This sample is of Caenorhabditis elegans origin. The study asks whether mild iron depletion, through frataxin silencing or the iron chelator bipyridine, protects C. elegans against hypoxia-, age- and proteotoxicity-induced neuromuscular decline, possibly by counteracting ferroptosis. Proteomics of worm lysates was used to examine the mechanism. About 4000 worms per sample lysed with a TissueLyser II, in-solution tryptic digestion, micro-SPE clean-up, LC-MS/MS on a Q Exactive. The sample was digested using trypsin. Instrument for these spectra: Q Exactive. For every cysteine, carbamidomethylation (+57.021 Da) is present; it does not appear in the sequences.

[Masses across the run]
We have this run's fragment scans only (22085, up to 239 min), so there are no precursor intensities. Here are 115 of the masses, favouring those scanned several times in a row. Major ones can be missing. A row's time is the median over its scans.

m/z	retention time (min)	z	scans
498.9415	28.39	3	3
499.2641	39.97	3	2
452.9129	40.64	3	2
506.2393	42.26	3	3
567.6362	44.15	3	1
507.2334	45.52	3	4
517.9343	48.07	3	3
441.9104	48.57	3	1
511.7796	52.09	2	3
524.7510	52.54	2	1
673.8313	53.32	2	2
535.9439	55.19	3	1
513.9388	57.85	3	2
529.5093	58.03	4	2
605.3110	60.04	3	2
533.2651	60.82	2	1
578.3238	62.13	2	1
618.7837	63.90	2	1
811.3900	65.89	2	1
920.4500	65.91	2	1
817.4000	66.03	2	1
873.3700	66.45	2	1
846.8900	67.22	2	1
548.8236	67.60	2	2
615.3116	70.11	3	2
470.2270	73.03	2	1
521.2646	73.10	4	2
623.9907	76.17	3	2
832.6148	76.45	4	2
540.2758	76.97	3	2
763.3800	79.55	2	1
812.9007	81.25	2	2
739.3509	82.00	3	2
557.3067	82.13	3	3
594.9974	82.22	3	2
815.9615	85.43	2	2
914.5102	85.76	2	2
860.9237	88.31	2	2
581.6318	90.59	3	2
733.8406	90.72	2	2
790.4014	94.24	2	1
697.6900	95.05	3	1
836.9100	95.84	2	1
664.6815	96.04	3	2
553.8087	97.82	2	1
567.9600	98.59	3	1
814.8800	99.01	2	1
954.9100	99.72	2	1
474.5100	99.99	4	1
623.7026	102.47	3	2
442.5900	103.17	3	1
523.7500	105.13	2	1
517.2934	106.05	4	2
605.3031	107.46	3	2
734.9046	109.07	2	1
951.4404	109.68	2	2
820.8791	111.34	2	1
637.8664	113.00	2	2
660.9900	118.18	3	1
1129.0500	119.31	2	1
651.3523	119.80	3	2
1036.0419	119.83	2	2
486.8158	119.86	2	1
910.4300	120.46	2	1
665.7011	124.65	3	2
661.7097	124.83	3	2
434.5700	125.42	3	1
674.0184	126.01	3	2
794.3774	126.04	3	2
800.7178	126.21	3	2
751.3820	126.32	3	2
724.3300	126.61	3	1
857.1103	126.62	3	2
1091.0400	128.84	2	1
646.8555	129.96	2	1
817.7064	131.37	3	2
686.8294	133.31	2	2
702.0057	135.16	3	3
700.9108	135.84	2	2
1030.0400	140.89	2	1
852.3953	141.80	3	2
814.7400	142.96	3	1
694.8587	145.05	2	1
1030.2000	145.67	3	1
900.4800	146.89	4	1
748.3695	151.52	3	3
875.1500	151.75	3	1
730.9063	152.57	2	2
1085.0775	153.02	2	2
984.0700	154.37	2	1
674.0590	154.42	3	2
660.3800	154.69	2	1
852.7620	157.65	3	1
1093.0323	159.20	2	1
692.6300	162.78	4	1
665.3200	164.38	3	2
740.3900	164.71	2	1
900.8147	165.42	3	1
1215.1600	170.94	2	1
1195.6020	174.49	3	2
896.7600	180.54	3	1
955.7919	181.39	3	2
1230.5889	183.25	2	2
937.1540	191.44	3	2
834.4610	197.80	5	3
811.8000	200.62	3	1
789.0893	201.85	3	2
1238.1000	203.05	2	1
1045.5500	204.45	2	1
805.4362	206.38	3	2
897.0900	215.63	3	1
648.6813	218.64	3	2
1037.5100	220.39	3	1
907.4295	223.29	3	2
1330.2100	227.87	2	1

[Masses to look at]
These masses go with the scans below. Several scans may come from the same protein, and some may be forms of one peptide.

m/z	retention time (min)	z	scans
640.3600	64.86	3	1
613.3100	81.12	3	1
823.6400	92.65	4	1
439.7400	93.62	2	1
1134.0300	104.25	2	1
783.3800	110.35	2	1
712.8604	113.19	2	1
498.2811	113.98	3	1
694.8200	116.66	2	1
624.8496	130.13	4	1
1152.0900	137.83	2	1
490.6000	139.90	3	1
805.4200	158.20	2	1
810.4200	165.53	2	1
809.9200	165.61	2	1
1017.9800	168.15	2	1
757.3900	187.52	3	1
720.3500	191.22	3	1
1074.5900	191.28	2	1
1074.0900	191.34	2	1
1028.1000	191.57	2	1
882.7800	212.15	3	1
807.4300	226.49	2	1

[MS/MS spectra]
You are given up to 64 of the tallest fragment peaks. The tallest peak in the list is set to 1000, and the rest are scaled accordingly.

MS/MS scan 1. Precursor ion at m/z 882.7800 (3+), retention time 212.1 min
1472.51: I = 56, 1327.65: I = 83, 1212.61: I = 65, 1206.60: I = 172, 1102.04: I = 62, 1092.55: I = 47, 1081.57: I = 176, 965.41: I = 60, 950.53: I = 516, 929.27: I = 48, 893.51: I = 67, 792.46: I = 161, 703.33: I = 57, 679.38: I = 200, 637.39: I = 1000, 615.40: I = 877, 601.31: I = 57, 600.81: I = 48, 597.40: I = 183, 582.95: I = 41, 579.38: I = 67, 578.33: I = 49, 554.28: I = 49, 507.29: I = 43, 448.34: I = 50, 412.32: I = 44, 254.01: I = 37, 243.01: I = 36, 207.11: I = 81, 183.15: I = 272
Peak labels:
m/z 950.53: y_9
m/z 679.38: y_6
m/z 1081.57: y_10
m/z 1206.60: b_10
m/z 792.46: y_7
m/z 207.11: a_2
m/z 893.51: y_8
m/z 1212.61: y_11
m/z 703.33: b_6
m/z 578.33: y_5
m/z 1092.55: y_19-H2O++
m/z 507.29: y_4
Call: FSPIEEEFKVIDMMGTLTANFVK
Probability: 99%

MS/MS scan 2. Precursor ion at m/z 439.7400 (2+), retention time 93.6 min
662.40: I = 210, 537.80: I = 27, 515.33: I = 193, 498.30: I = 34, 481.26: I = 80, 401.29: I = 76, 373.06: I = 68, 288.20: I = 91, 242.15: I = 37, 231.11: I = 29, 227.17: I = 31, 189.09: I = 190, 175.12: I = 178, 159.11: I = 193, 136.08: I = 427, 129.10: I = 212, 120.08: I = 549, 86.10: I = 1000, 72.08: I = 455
Peak labels:
m/z 86.10: Imm-L/I
m/z 120.08: Imm-F
m/z 662.40: y_5
m/z 515.33: y_4
m/z 189.09: a_2
m/z 175.12: y_1
m/z 288.20: y_2
m/z 401.29: y_3
m/z 498.30: y_4-NH3
m/z 227.17: int LL
Call: DTFNLLR
Probability: 99%

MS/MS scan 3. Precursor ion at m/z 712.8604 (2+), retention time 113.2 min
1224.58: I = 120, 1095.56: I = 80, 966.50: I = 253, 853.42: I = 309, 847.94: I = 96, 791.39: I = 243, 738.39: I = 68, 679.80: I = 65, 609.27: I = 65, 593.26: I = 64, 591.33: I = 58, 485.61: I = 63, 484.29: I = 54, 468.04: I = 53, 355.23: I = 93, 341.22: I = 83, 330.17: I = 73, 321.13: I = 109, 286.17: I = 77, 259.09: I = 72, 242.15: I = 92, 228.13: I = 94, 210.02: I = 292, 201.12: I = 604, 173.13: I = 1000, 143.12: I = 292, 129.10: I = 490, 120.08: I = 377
Peak labels:
m/z 173.13: a_2
m/z 201.12: b_2
m/z 129.10: y_1-H2O
m/z 120.08: Imm-F
m/z 853.42: y_7
m/z 966.50: y_8
m/z 1224.58: y_10
m/z 1095.56: y_9
m/z 330.17: b_3
m/z 259.09: int EE
m/z 738.39: y_6
m/z 591.33: y_5
Call: SLEEIDFETTLK
Probability: 99%

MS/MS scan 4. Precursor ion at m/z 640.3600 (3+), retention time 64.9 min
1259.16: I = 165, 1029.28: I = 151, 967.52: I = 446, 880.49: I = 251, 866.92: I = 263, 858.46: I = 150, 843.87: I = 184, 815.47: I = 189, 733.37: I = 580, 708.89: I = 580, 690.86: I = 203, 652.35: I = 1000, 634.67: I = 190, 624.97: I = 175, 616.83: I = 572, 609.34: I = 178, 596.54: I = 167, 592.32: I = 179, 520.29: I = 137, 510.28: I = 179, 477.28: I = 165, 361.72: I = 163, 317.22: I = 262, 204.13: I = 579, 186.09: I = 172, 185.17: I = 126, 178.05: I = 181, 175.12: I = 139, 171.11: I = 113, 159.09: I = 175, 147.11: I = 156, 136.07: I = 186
Peak labels:
m/z 652.35: b_12++
m/z 708.89: b_13++
m/z 204.13: y_2
m/z 616.83: b_11++
m/z 967.52: b_9
m/z 317.22: y_3
m/z 880.49: b_8
m/z 634.67: precursor-NH3+++
m/z 815.47: y_7
m/z 592.32: b_5-NH3
m/z 510.28: b_4
m/z 609.34: b_5
m/z 159.09: Imm-W
m/z 361.72: b_6++
m/z 147.11: y_1
m/z 858.46: b_15++
m/z 520.29: y_9++
m/z 171.11: int LG
Call: RPQQVLSASHQAIWLGK
Probability: 99%

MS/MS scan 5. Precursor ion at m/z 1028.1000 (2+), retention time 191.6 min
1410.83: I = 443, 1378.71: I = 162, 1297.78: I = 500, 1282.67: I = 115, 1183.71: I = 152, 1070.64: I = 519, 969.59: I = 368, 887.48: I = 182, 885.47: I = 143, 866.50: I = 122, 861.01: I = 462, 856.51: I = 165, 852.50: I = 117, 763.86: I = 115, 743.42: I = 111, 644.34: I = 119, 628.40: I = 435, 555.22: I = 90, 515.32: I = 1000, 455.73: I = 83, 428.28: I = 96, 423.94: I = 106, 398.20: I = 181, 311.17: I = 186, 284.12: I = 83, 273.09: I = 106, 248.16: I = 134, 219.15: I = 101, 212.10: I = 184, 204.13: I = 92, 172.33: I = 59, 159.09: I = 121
Peak labels:
m/z 515.32: y_5
m/z 1070.64: y_10
m/z 1297.78: y_12
m/z 861.01: y_16++
m/z 1410.83: y_13
m/z 628.40: y_6
m/z 969.59: y_9
m/z 311.17: int PNV
m/z 212.10: int PN
m/z 398.20: int SPNV
m/z 856.51: y_8
m/z 1183.71: y_11
m/z 248.16: y_2
m/z 644.34: b_6
m/z 852.50: y_16-NH3++
m/z 743.42: y_7
m/z 219.15: a_2
Call: VFSPNVLNLTLIDLPGLTK picked at isotope +1
Probability: 99%

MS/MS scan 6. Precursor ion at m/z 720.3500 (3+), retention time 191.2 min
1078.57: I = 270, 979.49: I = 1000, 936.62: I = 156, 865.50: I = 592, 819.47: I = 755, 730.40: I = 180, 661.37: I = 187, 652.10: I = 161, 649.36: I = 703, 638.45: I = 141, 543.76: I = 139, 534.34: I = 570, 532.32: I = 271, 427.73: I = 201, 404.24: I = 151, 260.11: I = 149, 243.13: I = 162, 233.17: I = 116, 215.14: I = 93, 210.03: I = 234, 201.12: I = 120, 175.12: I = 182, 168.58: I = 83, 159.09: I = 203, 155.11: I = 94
Peak labels:
m/z 979.49: y_8
m/z 819.47: y_7
m/z 649.36: y_5
m/z 534.34: y_4
m/z 1078.57: y_9
m/z 159.09: Imm-W
m/z 175.12: y_1
m/z 260.11: int VC
m/z 201.12: int SL
Call: FDSLSSQWEVCVADIVFR picked at isotope +1
Probability: 90%

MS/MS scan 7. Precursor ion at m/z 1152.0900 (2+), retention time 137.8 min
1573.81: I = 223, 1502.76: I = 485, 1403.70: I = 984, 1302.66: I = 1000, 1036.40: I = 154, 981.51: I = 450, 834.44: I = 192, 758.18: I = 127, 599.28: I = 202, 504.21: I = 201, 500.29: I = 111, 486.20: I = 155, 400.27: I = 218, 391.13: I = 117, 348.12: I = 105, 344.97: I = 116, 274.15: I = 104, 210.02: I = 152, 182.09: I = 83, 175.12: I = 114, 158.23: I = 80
Peak labels:
m/z 1302.66: y_13
m/z 1403.70: y_14
m/z 1502.76: y_15
m/z 1573.81: y_16
m/z 599.28: b_5-H2O
m/z 504.21: b_4
m/z 486.20: b_4-H2O
m/z 391.13: b_3
m/z 500.29: int CLIL
Call: ETCLILAVTPANSDLATSDALK
Probability: 90%

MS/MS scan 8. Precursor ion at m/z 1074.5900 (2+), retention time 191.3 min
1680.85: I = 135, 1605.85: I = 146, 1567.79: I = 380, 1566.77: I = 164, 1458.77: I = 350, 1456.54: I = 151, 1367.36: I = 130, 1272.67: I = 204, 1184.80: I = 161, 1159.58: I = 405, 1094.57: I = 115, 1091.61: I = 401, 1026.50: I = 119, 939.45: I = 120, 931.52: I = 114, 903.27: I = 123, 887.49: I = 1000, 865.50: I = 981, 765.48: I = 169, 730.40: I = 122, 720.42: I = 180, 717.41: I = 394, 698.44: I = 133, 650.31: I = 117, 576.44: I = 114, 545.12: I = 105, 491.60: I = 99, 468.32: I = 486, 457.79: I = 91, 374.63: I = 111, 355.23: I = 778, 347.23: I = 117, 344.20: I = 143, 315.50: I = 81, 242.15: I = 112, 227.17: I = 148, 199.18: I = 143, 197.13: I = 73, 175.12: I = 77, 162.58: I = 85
Peak labels:
m/z 355.23: b_3
m/z 468.32: b_4
m/z 1091.61: y_10
m/z 717.41: y_7
m/z 1566.77: y_14
m/z 227.17: b_2
m/z 199.18: a_2
m/z 347.23: y_3
m/z 242.15: int IGA
Call: LIQLISDSWFNIGALETVK picked at isotope +1
Probability: 90%

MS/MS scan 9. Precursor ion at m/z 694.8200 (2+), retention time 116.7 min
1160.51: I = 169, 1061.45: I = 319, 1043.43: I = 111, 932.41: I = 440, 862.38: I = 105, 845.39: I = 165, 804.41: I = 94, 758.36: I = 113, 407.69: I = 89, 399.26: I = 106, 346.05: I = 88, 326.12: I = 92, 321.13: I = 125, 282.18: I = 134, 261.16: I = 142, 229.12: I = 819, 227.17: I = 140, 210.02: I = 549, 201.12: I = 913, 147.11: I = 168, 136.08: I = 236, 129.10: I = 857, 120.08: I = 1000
Peak labels:
m/z 120.08: Imm-F
m/z 201.12: a_2
m/z 129.10: y_1-H2O
m/z 229.12: b_2
m/z 932.41: y_8
m/z 1061.45: y_9
m/z 1160.51: y_10
m/z 147.11: y_1
m/z 845.39: y_7
m/z 758.36: y_6
Call: EVVESSAFDMFK
Probability: 99%

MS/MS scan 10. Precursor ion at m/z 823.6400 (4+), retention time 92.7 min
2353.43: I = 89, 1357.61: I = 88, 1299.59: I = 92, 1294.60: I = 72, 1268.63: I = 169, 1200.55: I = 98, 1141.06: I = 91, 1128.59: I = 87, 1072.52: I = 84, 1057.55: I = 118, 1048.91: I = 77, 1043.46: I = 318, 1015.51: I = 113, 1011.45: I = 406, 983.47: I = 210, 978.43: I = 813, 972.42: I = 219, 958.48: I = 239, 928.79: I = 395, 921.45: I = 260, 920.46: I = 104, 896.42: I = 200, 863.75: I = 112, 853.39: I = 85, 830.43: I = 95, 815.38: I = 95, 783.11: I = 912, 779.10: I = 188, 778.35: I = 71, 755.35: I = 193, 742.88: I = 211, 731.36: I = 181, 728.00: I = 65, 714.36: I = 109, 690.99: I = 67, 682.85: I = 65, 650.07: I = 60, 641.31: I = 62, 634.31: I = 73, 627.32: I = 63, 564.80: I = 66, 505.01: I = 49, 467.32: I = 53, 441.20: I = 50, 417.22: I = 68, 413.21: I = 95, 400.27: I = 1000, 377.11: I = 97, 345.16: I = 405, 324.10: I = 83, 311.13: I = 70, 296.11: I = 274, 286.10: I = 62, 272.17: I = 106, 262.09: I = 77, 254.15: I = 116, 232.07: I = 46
Peak labels:
m/z 400.27: y_3
m/z 1011.45: b_9
m/z 345.16: b_3
m/z 928.79: y_27+++
m/z 296.11: int CY-CO
m/z 958.48: y_8
m/z 972.42: b_19-H2O++
m/z 742.88: y_14++
m/z 896.42: y_26+++
m/z 731.36: y_6
m/z 1057.55: y_9
m/z 254.15: int PVG
m/z 714.36: y_13++
m/z 830.43: y_7
m/z 815.38: y_23+++
m/z 1141.06: y_22++
m/z 1128.59: y_10
m/z 1072.52: y_21++
m/z 324.10: int CY
m/z 1294.60: y_25++
m/z 564.80: y_10++
m/z 232.07: int AC
Call: IACYPVGSYHN[Deamidated]PSFGGVGPSDAVQVESDPRK
Probability: 85%
Close rivals: IACYPVGSYHNPSFGGVGPSDAVQVESDPRK picked at isotope +1 [5%]
A deamidated peptide is hard to tell from a heavier isotope of the unmodified one.

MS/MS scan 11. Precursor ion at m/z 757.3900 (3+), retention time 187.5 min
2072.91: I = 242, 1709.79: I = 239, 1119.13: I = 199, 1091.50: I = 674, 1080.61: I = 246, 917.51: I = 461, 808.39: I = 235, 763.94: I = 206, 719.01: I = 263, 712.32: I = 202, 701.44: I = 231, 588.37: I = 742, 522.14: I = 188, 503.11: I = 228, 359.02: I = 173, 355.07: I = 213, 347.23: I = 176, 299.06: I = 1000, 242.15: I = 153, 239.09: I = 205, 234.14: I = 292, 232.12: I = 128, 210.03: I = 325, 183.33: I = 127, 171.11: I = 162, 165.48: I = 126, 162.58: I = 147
Peak labels:
m/z 588.37: y_6
m/z 1091.50: b_10
m/z 917.51: y_9
m/z 234.14: y_2
m/z 1080.61: y_10
m/z 701.44: y_7
m/z 347.23: y_3
m/z 171.11: b_2
m/z 242.15: int VAA
Call: LGTYDQAQVDVYSEIVAALSK
Probability: 90%

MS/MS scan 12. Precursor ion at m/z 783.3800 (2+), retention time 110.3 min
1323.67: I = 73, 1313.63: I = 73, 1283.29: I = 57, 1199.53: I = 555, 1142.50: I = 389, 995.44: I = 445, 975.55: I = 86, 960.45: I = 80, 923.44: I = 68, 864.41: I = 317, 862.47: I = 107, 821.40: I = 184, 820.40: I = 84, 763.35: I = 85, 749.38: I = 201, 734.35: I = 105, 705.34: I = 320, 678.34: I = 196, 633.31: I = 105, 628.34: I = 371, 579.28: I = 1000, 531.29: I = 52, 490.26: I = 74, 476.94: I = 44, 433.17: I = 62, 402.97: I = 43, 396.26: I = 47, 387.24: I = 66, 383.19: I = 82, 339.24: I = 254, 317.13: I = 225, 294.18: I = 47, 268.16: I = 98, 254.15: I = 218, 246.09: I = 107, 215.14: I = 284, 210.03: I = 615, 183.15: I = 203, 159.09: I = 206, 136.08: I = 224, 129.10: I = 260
Peak labels:
m/z 1199.53: y_11
m/z 995.44: y_9
m/z 1142.50: y_10
m/z 705.34: y_13++
m/z 864.41: y_8
m/z 129.10: a_2
m/z 254.15: b_3
m/z 268.16: int GPL
m/z 763.35: y_7
m/z 490.26: y_4
Call: VGPLGFMTTGDEVSR
Probability: 90%
Likely also present: ELTGSTLIAVPGYDK (2+), giving y_5 579.28, y_6 678.34, y_7 749.38, y_8 862.47, y_9 975.55

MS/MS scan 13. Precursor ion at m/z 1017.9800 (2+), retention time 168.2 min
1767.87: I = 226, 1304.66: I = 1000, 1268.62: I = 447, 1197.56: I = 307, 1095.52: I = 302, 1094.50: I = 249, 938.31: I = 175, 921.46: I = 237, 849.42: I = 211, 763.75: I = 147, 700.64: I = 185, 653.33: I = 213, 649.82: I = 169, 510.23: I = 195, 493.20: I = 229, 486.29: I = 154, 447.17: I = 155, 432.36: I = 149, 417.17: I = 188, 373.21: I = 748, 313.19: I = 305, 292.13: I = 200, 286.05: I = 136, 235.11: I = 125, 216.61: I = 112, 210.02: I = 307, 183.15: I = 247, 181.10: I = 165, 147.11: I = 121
Peak labels:
m/z 373.21: y_3
m/z 1197.56: y_9
m/z 313.19: b_3
m/z 486.29: y_4
m/z 147.11: y_1
Call: ALQFCFAFEQFCLPEK
Probability: 90%

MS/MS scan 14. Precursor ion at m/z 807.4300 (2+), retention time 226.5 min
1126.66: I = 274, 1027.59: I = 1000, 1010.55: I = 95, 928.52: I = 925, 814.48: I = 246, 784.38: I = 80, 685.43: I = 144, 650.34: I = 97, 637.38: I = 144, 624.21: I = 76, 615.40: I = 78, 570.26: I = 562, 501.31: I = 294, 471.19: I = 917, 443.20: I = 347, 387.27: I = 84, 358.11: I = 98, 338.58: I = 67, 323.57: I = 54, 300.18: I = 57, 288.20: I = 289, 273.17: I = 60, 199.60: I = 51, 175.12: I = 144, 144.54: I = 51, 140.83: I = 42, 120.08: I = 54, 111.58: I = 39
Peak labels:
m/z 1027.59: y_9
m/z 928.52: y_8
m/z 501.31: y_4
m/z 288.20: y_2
m/z 1126.66: y_10
m/z 814.48: y_7
m/z 685.43: y_6
m/z 175.12: y_1
m/z 1010.55: y_9-NH3
m/z 387.27: y_3
Call: CVDLVVNELANVIR
Probability: 90%

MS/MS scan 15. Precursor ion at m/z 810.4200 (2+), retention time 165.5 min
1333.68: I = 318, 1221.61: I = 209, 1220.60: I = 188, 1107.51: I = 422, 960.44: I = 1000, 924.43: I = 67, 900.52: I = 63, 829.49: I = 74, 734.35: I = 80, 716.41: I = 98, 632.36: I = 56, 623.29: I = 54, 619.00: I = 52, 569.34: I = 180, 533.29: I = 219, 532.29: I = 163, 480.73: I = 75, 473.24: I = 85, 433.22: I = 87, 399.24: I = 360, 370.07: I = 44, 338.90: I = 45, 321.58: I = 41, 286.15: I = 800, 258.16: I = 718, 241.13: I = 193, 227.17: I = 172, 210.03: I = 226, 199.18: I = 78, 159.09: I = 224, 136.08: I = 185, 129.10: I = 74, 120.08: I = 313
Peak labels:
m/z 960.44: y_8
m/z 286.15: b_2
m/z 258.16: a_2
m/z 1107.51: y_9
m/z 399.24: b_3
m/z 1333.68: y_11
m/z 120.08: Imm-F
m/z 159.09: Imm-W
m/z 1221.61: y_10 isotope
m/z 1220.60: y_10
m/z 136.08: Imm-Y
m/z 227.17: int IL
m/z 473.24: y_3
m/z 734.35: y_6
m/z 199.18: int IL-CO
m/z 480.73: y_8++
m/z 129.10: y_1-H2O
Call: WVILFPEGGFYYK picked at isotope +1
Probability: 99%

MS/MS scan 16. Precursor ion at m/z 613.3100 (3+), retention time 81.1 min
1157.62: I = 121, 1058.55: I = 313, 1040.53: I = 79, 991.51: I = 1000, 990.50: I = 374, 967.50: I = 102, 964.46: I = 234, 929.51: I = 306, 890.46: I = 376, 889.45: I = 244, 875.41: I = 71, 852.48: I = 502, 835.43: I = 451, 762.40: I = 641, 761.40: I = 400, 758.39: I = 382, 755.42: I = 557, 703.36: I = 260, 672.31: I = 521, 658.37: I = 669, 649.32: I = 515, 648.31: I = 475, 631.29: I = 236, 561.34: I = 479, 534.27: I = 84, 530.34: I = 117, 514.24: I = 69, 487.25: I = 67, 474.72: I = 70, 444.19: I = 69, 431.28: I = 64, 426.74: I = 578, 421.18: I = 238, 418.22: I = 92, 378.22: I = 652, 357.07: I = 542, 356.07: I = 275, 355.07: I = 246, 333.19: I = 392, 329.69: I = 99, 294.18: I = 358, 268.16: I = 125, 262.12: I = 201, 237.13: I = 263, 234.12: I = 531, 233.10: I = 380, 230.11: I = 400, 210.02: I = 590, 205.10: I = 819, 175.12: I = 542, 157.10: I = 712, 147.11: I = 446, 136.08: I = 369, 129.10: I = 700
Peak labels:
m/z 175.12: y_1
m/z 758.39: y_14++
m/z 1058.55: y_9
m/z 929.51: y_8
m/z 1157.62: y_10
m/z 530.34: y_4
m/z 1040.53: y_9-H2O
m/z 431.28: y_3
Call: SSFGSDVVENAVDVQKR picked at isotope +1
Probability: 90%

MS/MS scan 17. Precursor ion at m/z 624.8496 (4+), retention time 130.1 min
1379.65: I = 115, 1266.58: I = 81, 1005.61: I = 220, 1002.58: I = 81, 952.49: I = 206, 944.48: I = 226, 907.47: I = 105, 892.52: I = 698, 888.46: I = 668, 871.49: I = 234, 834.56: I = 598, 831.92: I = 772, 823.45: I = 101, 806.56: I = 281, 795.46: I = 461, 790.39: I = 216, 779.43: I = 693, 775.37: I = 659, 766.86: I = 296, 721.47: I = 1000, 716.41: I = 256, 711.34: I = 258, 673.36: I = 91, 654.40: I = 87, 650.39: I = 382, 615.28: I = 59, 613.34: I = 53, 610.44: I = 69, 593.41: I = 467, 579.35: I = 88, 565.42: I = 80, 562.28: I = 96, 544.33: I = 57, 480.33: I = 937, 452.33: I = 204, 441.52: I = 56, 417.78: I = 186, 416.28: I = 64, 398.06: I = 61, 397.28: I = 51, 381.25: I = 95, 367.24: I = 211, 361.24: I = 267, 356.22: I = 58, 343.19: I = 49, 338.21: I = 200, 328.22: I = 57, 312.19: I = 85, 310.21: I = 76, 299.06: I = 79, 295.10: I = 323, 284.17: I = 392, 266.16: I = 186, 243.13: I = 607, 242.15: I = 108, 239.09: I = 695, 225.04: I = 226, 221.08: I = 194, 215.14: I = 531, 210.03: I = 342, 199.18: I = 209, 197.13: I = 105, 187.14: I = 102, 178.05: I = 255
Peak labels:
m/z 721.47: b_6
m/z 480.33: b_4
m/z 831.92: y_13++
m/z 888.46: y_14++
m/z 775.37: y_12++
m/z 834.56: b_7
m/z 593.41: b_5
m/z 795.46: b_13++
m/z 284.17: y_2
m/z 766.86: y_12-NH3++
m/z 806.56: a_7
m/z 361.24: b_6++
m/z 711.34: y_11++
m/z 367.24: b_3
m/z 952.49: y_15++
m/z 452.33: a_4
m/z 266.16: y_2-H2O
m/z 417.78: b_7++
m/z 242.15: int LQ
m/z 907.47: y_7
m/z 673.36: y_5
m/z 544.33: y_4
Call: RPLILQLIQDRNEYAEFLHK
Probability: 99%

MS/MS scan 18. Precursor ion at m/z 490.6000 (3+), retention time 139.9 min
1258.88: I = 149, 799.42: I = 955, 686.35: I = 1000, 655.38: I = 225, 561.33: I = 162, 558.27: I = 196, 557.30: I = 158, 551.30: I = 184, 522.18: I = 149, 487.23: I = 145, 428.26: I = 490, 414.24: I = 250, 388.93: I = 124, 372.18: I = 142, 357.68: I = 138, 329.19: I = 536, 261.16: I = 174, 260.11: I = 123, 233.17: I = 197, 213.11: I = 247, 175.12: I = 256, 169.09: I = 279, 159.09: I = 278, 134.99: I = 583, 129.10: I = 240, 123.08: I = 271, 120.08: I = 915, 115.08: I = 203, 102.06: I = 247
Peak labels:
m/z 686.35: y_6
m/z 799.42: y_7
m/z 329.19: y_3
m/z 428.26: y_4
m/z 175.12: y_1
m/z 102.06: Imm-E
m/z 558.27: b_6
m/z 557.30: y_5
m/z 487.23: b_5
m/z 260.11: b_3
Call: MGAVQAILEEVGPR
Probability: 99%

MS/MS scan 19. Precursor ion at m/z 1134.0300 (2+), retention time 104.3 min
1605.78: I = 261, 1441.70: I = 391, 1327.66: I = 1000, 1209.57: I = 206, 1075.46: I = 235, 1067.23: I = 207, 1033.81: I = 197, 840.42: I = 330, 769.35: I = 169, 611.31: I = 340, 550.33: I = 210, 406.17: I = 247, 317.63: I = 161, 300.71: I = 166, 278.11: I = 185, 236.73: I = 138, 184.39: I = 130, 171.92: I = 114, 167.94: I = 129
Peak labels:
m/z 1327.66: y_12
m/z 1441.70: y_13
m/z 611.31: y_5
m/z 840.42: y_8
m/z 406.17: b_3
m/z 278.11: b_2
Call: NYQQQYNPYNIASATTAYR picked at isotope +1
Probability: 85%

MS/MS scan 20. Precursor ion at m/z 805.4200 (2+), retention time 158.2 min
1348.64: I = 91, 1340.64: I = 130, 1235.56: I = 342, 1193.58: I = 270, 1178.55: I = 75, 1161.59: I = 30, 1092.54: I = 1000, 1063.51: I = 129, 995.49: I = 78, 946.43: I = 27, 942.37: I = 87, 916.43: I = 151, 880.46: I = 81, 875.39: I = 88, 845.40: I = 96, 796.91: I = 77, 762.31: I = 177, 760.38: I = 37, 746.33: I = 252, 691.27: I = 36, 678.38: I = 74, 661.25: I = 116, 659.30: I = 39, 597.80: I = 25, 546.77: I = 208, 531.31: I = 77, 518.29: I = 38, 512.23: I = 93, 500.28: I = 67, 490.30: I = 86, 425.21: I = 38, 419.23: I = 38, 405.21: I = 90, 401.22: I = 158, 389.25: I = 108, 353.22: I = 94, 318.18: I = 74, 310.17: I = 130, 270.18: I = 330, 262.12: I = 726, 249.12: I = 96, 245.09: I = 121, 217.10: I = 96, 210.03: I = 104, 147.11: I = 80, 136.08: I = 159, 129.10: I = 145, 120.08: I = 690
Peak labels:
m/z 1092.54: y_10
m/z 120.08: Imm-F
m/z 270.18: b_3
m/z 1193.58: y_11
m/z 546.77: y_10++
m/z 129.10: a_2
m/z 249.12: int FT
m/z 490.30: a_5
m/z 880.46: y_8
m/z 147.11: y_1
m/z 995.49: y_9
m/z 796.91: precursor-NH3++
m/z 531.31: y_5
m/z 318.18: int GLF
m/z 678.38: y_6
m/z 500.28: b_5-H2O
m/z 419.23: int GLFT
m/z 518.29: b_5
m/z 691.27: int PDMAFE
Call: VGLFTPDMAFEAIAK
Probability: 99%

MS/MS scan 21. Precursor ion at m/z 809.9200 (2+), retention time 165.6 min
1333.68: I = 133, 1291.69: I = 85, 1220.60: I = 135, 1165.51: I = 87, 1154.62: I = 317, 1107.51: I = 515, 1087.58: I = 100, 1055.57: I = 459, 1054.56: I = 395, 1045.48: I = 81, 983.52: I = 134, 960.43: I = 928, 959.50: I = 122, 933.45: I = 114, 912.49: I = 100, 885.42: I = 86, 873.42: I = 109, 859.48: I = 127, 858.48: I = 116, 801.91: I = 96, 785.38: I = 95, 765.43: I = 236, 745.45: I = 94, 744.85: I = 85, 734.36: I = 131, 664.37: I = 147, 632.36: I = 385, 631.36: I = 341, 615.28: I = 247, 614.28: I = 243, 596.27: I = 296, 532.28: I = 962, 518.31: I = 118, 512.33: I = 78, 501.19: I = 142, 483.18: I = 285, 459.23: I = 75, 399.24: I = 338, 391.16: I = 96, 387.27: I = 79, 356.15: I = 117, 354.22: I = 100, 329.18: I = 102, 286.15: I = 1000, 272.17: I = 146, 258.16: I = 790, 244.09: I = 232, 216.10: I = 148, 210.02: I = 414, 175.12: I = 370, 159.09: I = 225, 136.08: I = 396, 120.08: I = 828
Peak labels:
m/z 286.15: b_2
m/z 960.43: y_8
m/z 120.08: Imm-F
m/z 258.16: a_2
m/z 1107.51: y_9
m/z 136.08: Imm-Y
m/z 399.24: b_3
m/z 244.09: int EGG
m/z 159.09: Imm-W
m/z 1220.60: y_10
m/z 1333.68: y_11
m/z 734.36: y_6
m/z 391.16: int EGGF
m/z 512.33: b_4
Call: WVILFPEGGFYYK
Probability: 90%

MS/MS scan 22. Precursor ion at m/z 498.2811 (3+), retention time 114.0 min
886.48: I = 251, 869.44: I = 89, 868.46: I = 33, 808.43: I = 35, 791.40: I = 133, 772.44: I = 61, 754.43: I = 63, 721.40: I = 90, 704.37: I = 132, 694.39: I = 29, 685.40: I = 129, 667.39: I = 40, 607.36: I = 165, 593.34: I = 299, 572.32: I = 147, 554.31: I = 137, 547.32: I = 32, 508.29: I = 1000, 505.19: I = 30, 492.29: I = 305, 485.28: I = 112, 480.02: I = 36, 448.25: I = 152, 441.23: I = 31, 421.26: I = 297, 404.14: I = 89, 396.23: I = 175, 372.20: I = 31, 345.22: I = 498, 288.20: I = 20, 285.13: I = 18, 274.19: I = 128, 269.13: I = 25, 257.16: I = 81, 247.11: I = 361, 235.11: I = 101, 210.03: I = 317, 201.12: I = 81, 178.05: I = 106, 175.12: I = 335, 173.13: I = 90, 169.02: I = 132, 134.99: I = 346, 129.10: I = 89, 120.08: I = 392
Peak labels:
m/z 508.29: y_4
m/z 120.08: Imm-F
m/z 175.12: y_1
m/z 421.26: y_3
m/z 886.48: b_8
m/z 607.36: y_5
m/z 572.32: b_5
m/z 554.31: b_5-H2O
m/z 791.40: y_7-NH3
m/z 704.37: y_6-NH3
m/z 685.40: b_6
m/z 274.19: y_2
m/z 485.28: b_4
m/z 235.11: int SF
m/z 173.13: int LS-CO
m/z 721.40: y_6
m/z 869.44: b_8-NH3
m/z 257.16: y_2-NH3
m/z 201.12: int LS
m/z 754.43: b_7-H2O
m/z 772.44: b_7
m/z 667.39: b_6-H2O
m/z 808.43: y_7
m/z 868.46: b_8-H2O
m/z 372.20: b_3
Call: KGWLSLSNVSFVR
Probability: 99%

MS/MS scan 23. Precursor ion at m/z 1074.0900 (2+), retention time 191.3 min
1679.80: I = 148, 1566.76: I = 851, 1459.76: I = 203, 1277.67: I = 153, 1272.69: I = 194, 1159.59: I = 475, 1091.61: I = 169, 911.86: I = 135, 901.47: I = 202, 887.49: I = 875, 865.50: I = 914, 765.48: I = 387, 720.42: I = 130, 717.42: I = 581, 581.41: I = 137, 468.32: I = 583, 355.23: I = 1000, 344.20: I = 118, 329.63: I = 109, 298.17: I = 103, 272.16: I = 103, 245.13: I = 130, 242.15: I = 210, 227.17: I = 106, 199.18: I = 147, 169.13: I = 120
Peak labels:
m/z 355.23: b_3
m/z 1566.76: y_14
m/z 468.32: b_4
m/z 717.42: y_7
m/z 242.15: int IQ
m/z 1091.61: y_10
m/z 1277.67: y_11
m/z 199.18: a_2
m/z 581.41: b_5
m/z 227.17: b_2
Call: LIQLISDSWFNIGALETVK
Probability: 90%

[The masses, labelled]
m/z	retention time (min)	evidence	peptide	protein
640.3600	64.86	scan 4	RPQQVLSASHQAIWLGK	FH2 domain-containing protein (Q9N362)
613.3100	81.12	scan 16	SSFGSDVVENAVDVQKR picked at isotope +1	cest-32
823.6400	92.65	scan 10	IACYPVGSYHN[Deamidated]PSFGGVGPSDAVQVESDPRK	FH2 domain-containing protein (Q9N362)
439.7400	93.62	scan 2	DTFNLLR	DUF19 domain-containing protein (O16465)
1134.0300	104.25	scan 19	NYQQQYNPYNIASATTAYR picked at isotope +1	nep-22
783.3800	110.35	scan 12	VGPLGFMTTGDEVSR	cest-32
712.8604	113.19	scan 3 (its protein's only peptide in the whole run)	SLEEIDFETTLK	gldi-1 (rests on one peptide)
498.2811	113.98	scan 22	KGWLSLSNVSFVR	dyn-1
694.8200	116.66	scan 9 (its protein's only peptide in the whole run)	EVVESSAFDMFK	mlst-8 (rests on one peptide)
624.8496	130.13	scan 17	RPLILQLIQDRNEYAEFLHK	dyn-1
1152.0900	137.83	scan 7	ETCLILAVTPANSDLATSDALK	dyn-1
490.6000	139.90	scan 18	MGAVQAILEEVGPR	acl-14
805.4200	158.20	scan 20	VGLFTPDMAFEAIAK	dyn-1
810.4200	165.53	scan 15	WVILFPEGGFYYK picked at isotope +1	acl-14
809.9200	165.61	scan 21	WVILFPEGGFYYK	acl-14
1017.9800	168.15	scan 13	ALQFCFAFEQFCLPEK	DUF19 domain-containing protein (O16465)
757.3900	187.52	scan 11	LGTYDQAQVDVYSEIVAALSK	nep-22
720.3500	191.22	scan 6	FDSLSSQWEVCVADIVFR picked at isotope +1	FH2 domain-containing protein (Q9N362)
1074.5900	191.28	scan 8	LIQLISDSWFNIGALETVK picked at isotope +1	cest-32
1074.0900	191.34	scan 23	LIQLISDSWFNIGALETVK	cest-32
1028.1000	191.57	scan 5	VFSPNVLNLTLIDLPGLTK picked at isotope +1	dyn-1
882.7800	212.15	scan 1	FSPIEEEFKVIDMMGTLTANFVK	cest-32
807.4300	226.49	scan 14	CVDLVVNELANVIR	dyn-1

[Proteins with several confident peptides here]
- Scans 1, 8, 12, 16 and 23: 4 peptides of Carboxylic ester hydrolase (cest-32, Q95YC4). These scans cover residues 160-174, 352-368, 389-407 and 458-480 of its 545 residues.
- Scans 2 and 13: 2 peptides of DUF19 domain-containing protein (CELE_F41E6.12, O16465). These scans cover residues 233-248 and 283-289 of its 304 residues.
- Scans 4, 6 and 10: 3 peptides of FH2 domain-containing protein (CELE_Y55F3AM.13, Q9N362). These scans cover residues 20-50, 271-287 and 312-329 of its 354 residues.
- Scans 5, 7, 14, 17, 20 and 22: 6 peptides of Dynamin (dyn-1, P39055). These scans cover residues 69-88, 126-144, 169-190, 403-417, 430-443 and 523-535 of its 830 residues.
- Scans 11 and 19: 2 peptides of Neprilysin (nep-22, Q22763). These scans cover residues 111-131 and 300-318 of its 798 residues.
- Scans 15, 18 and 21: 2 peptides of Phospholipid/glycerol acyltransferase domain-containing protein (acl-14, A0A486WXW2). These scans cover residues 203-215 and 240-253 of its 417 residues.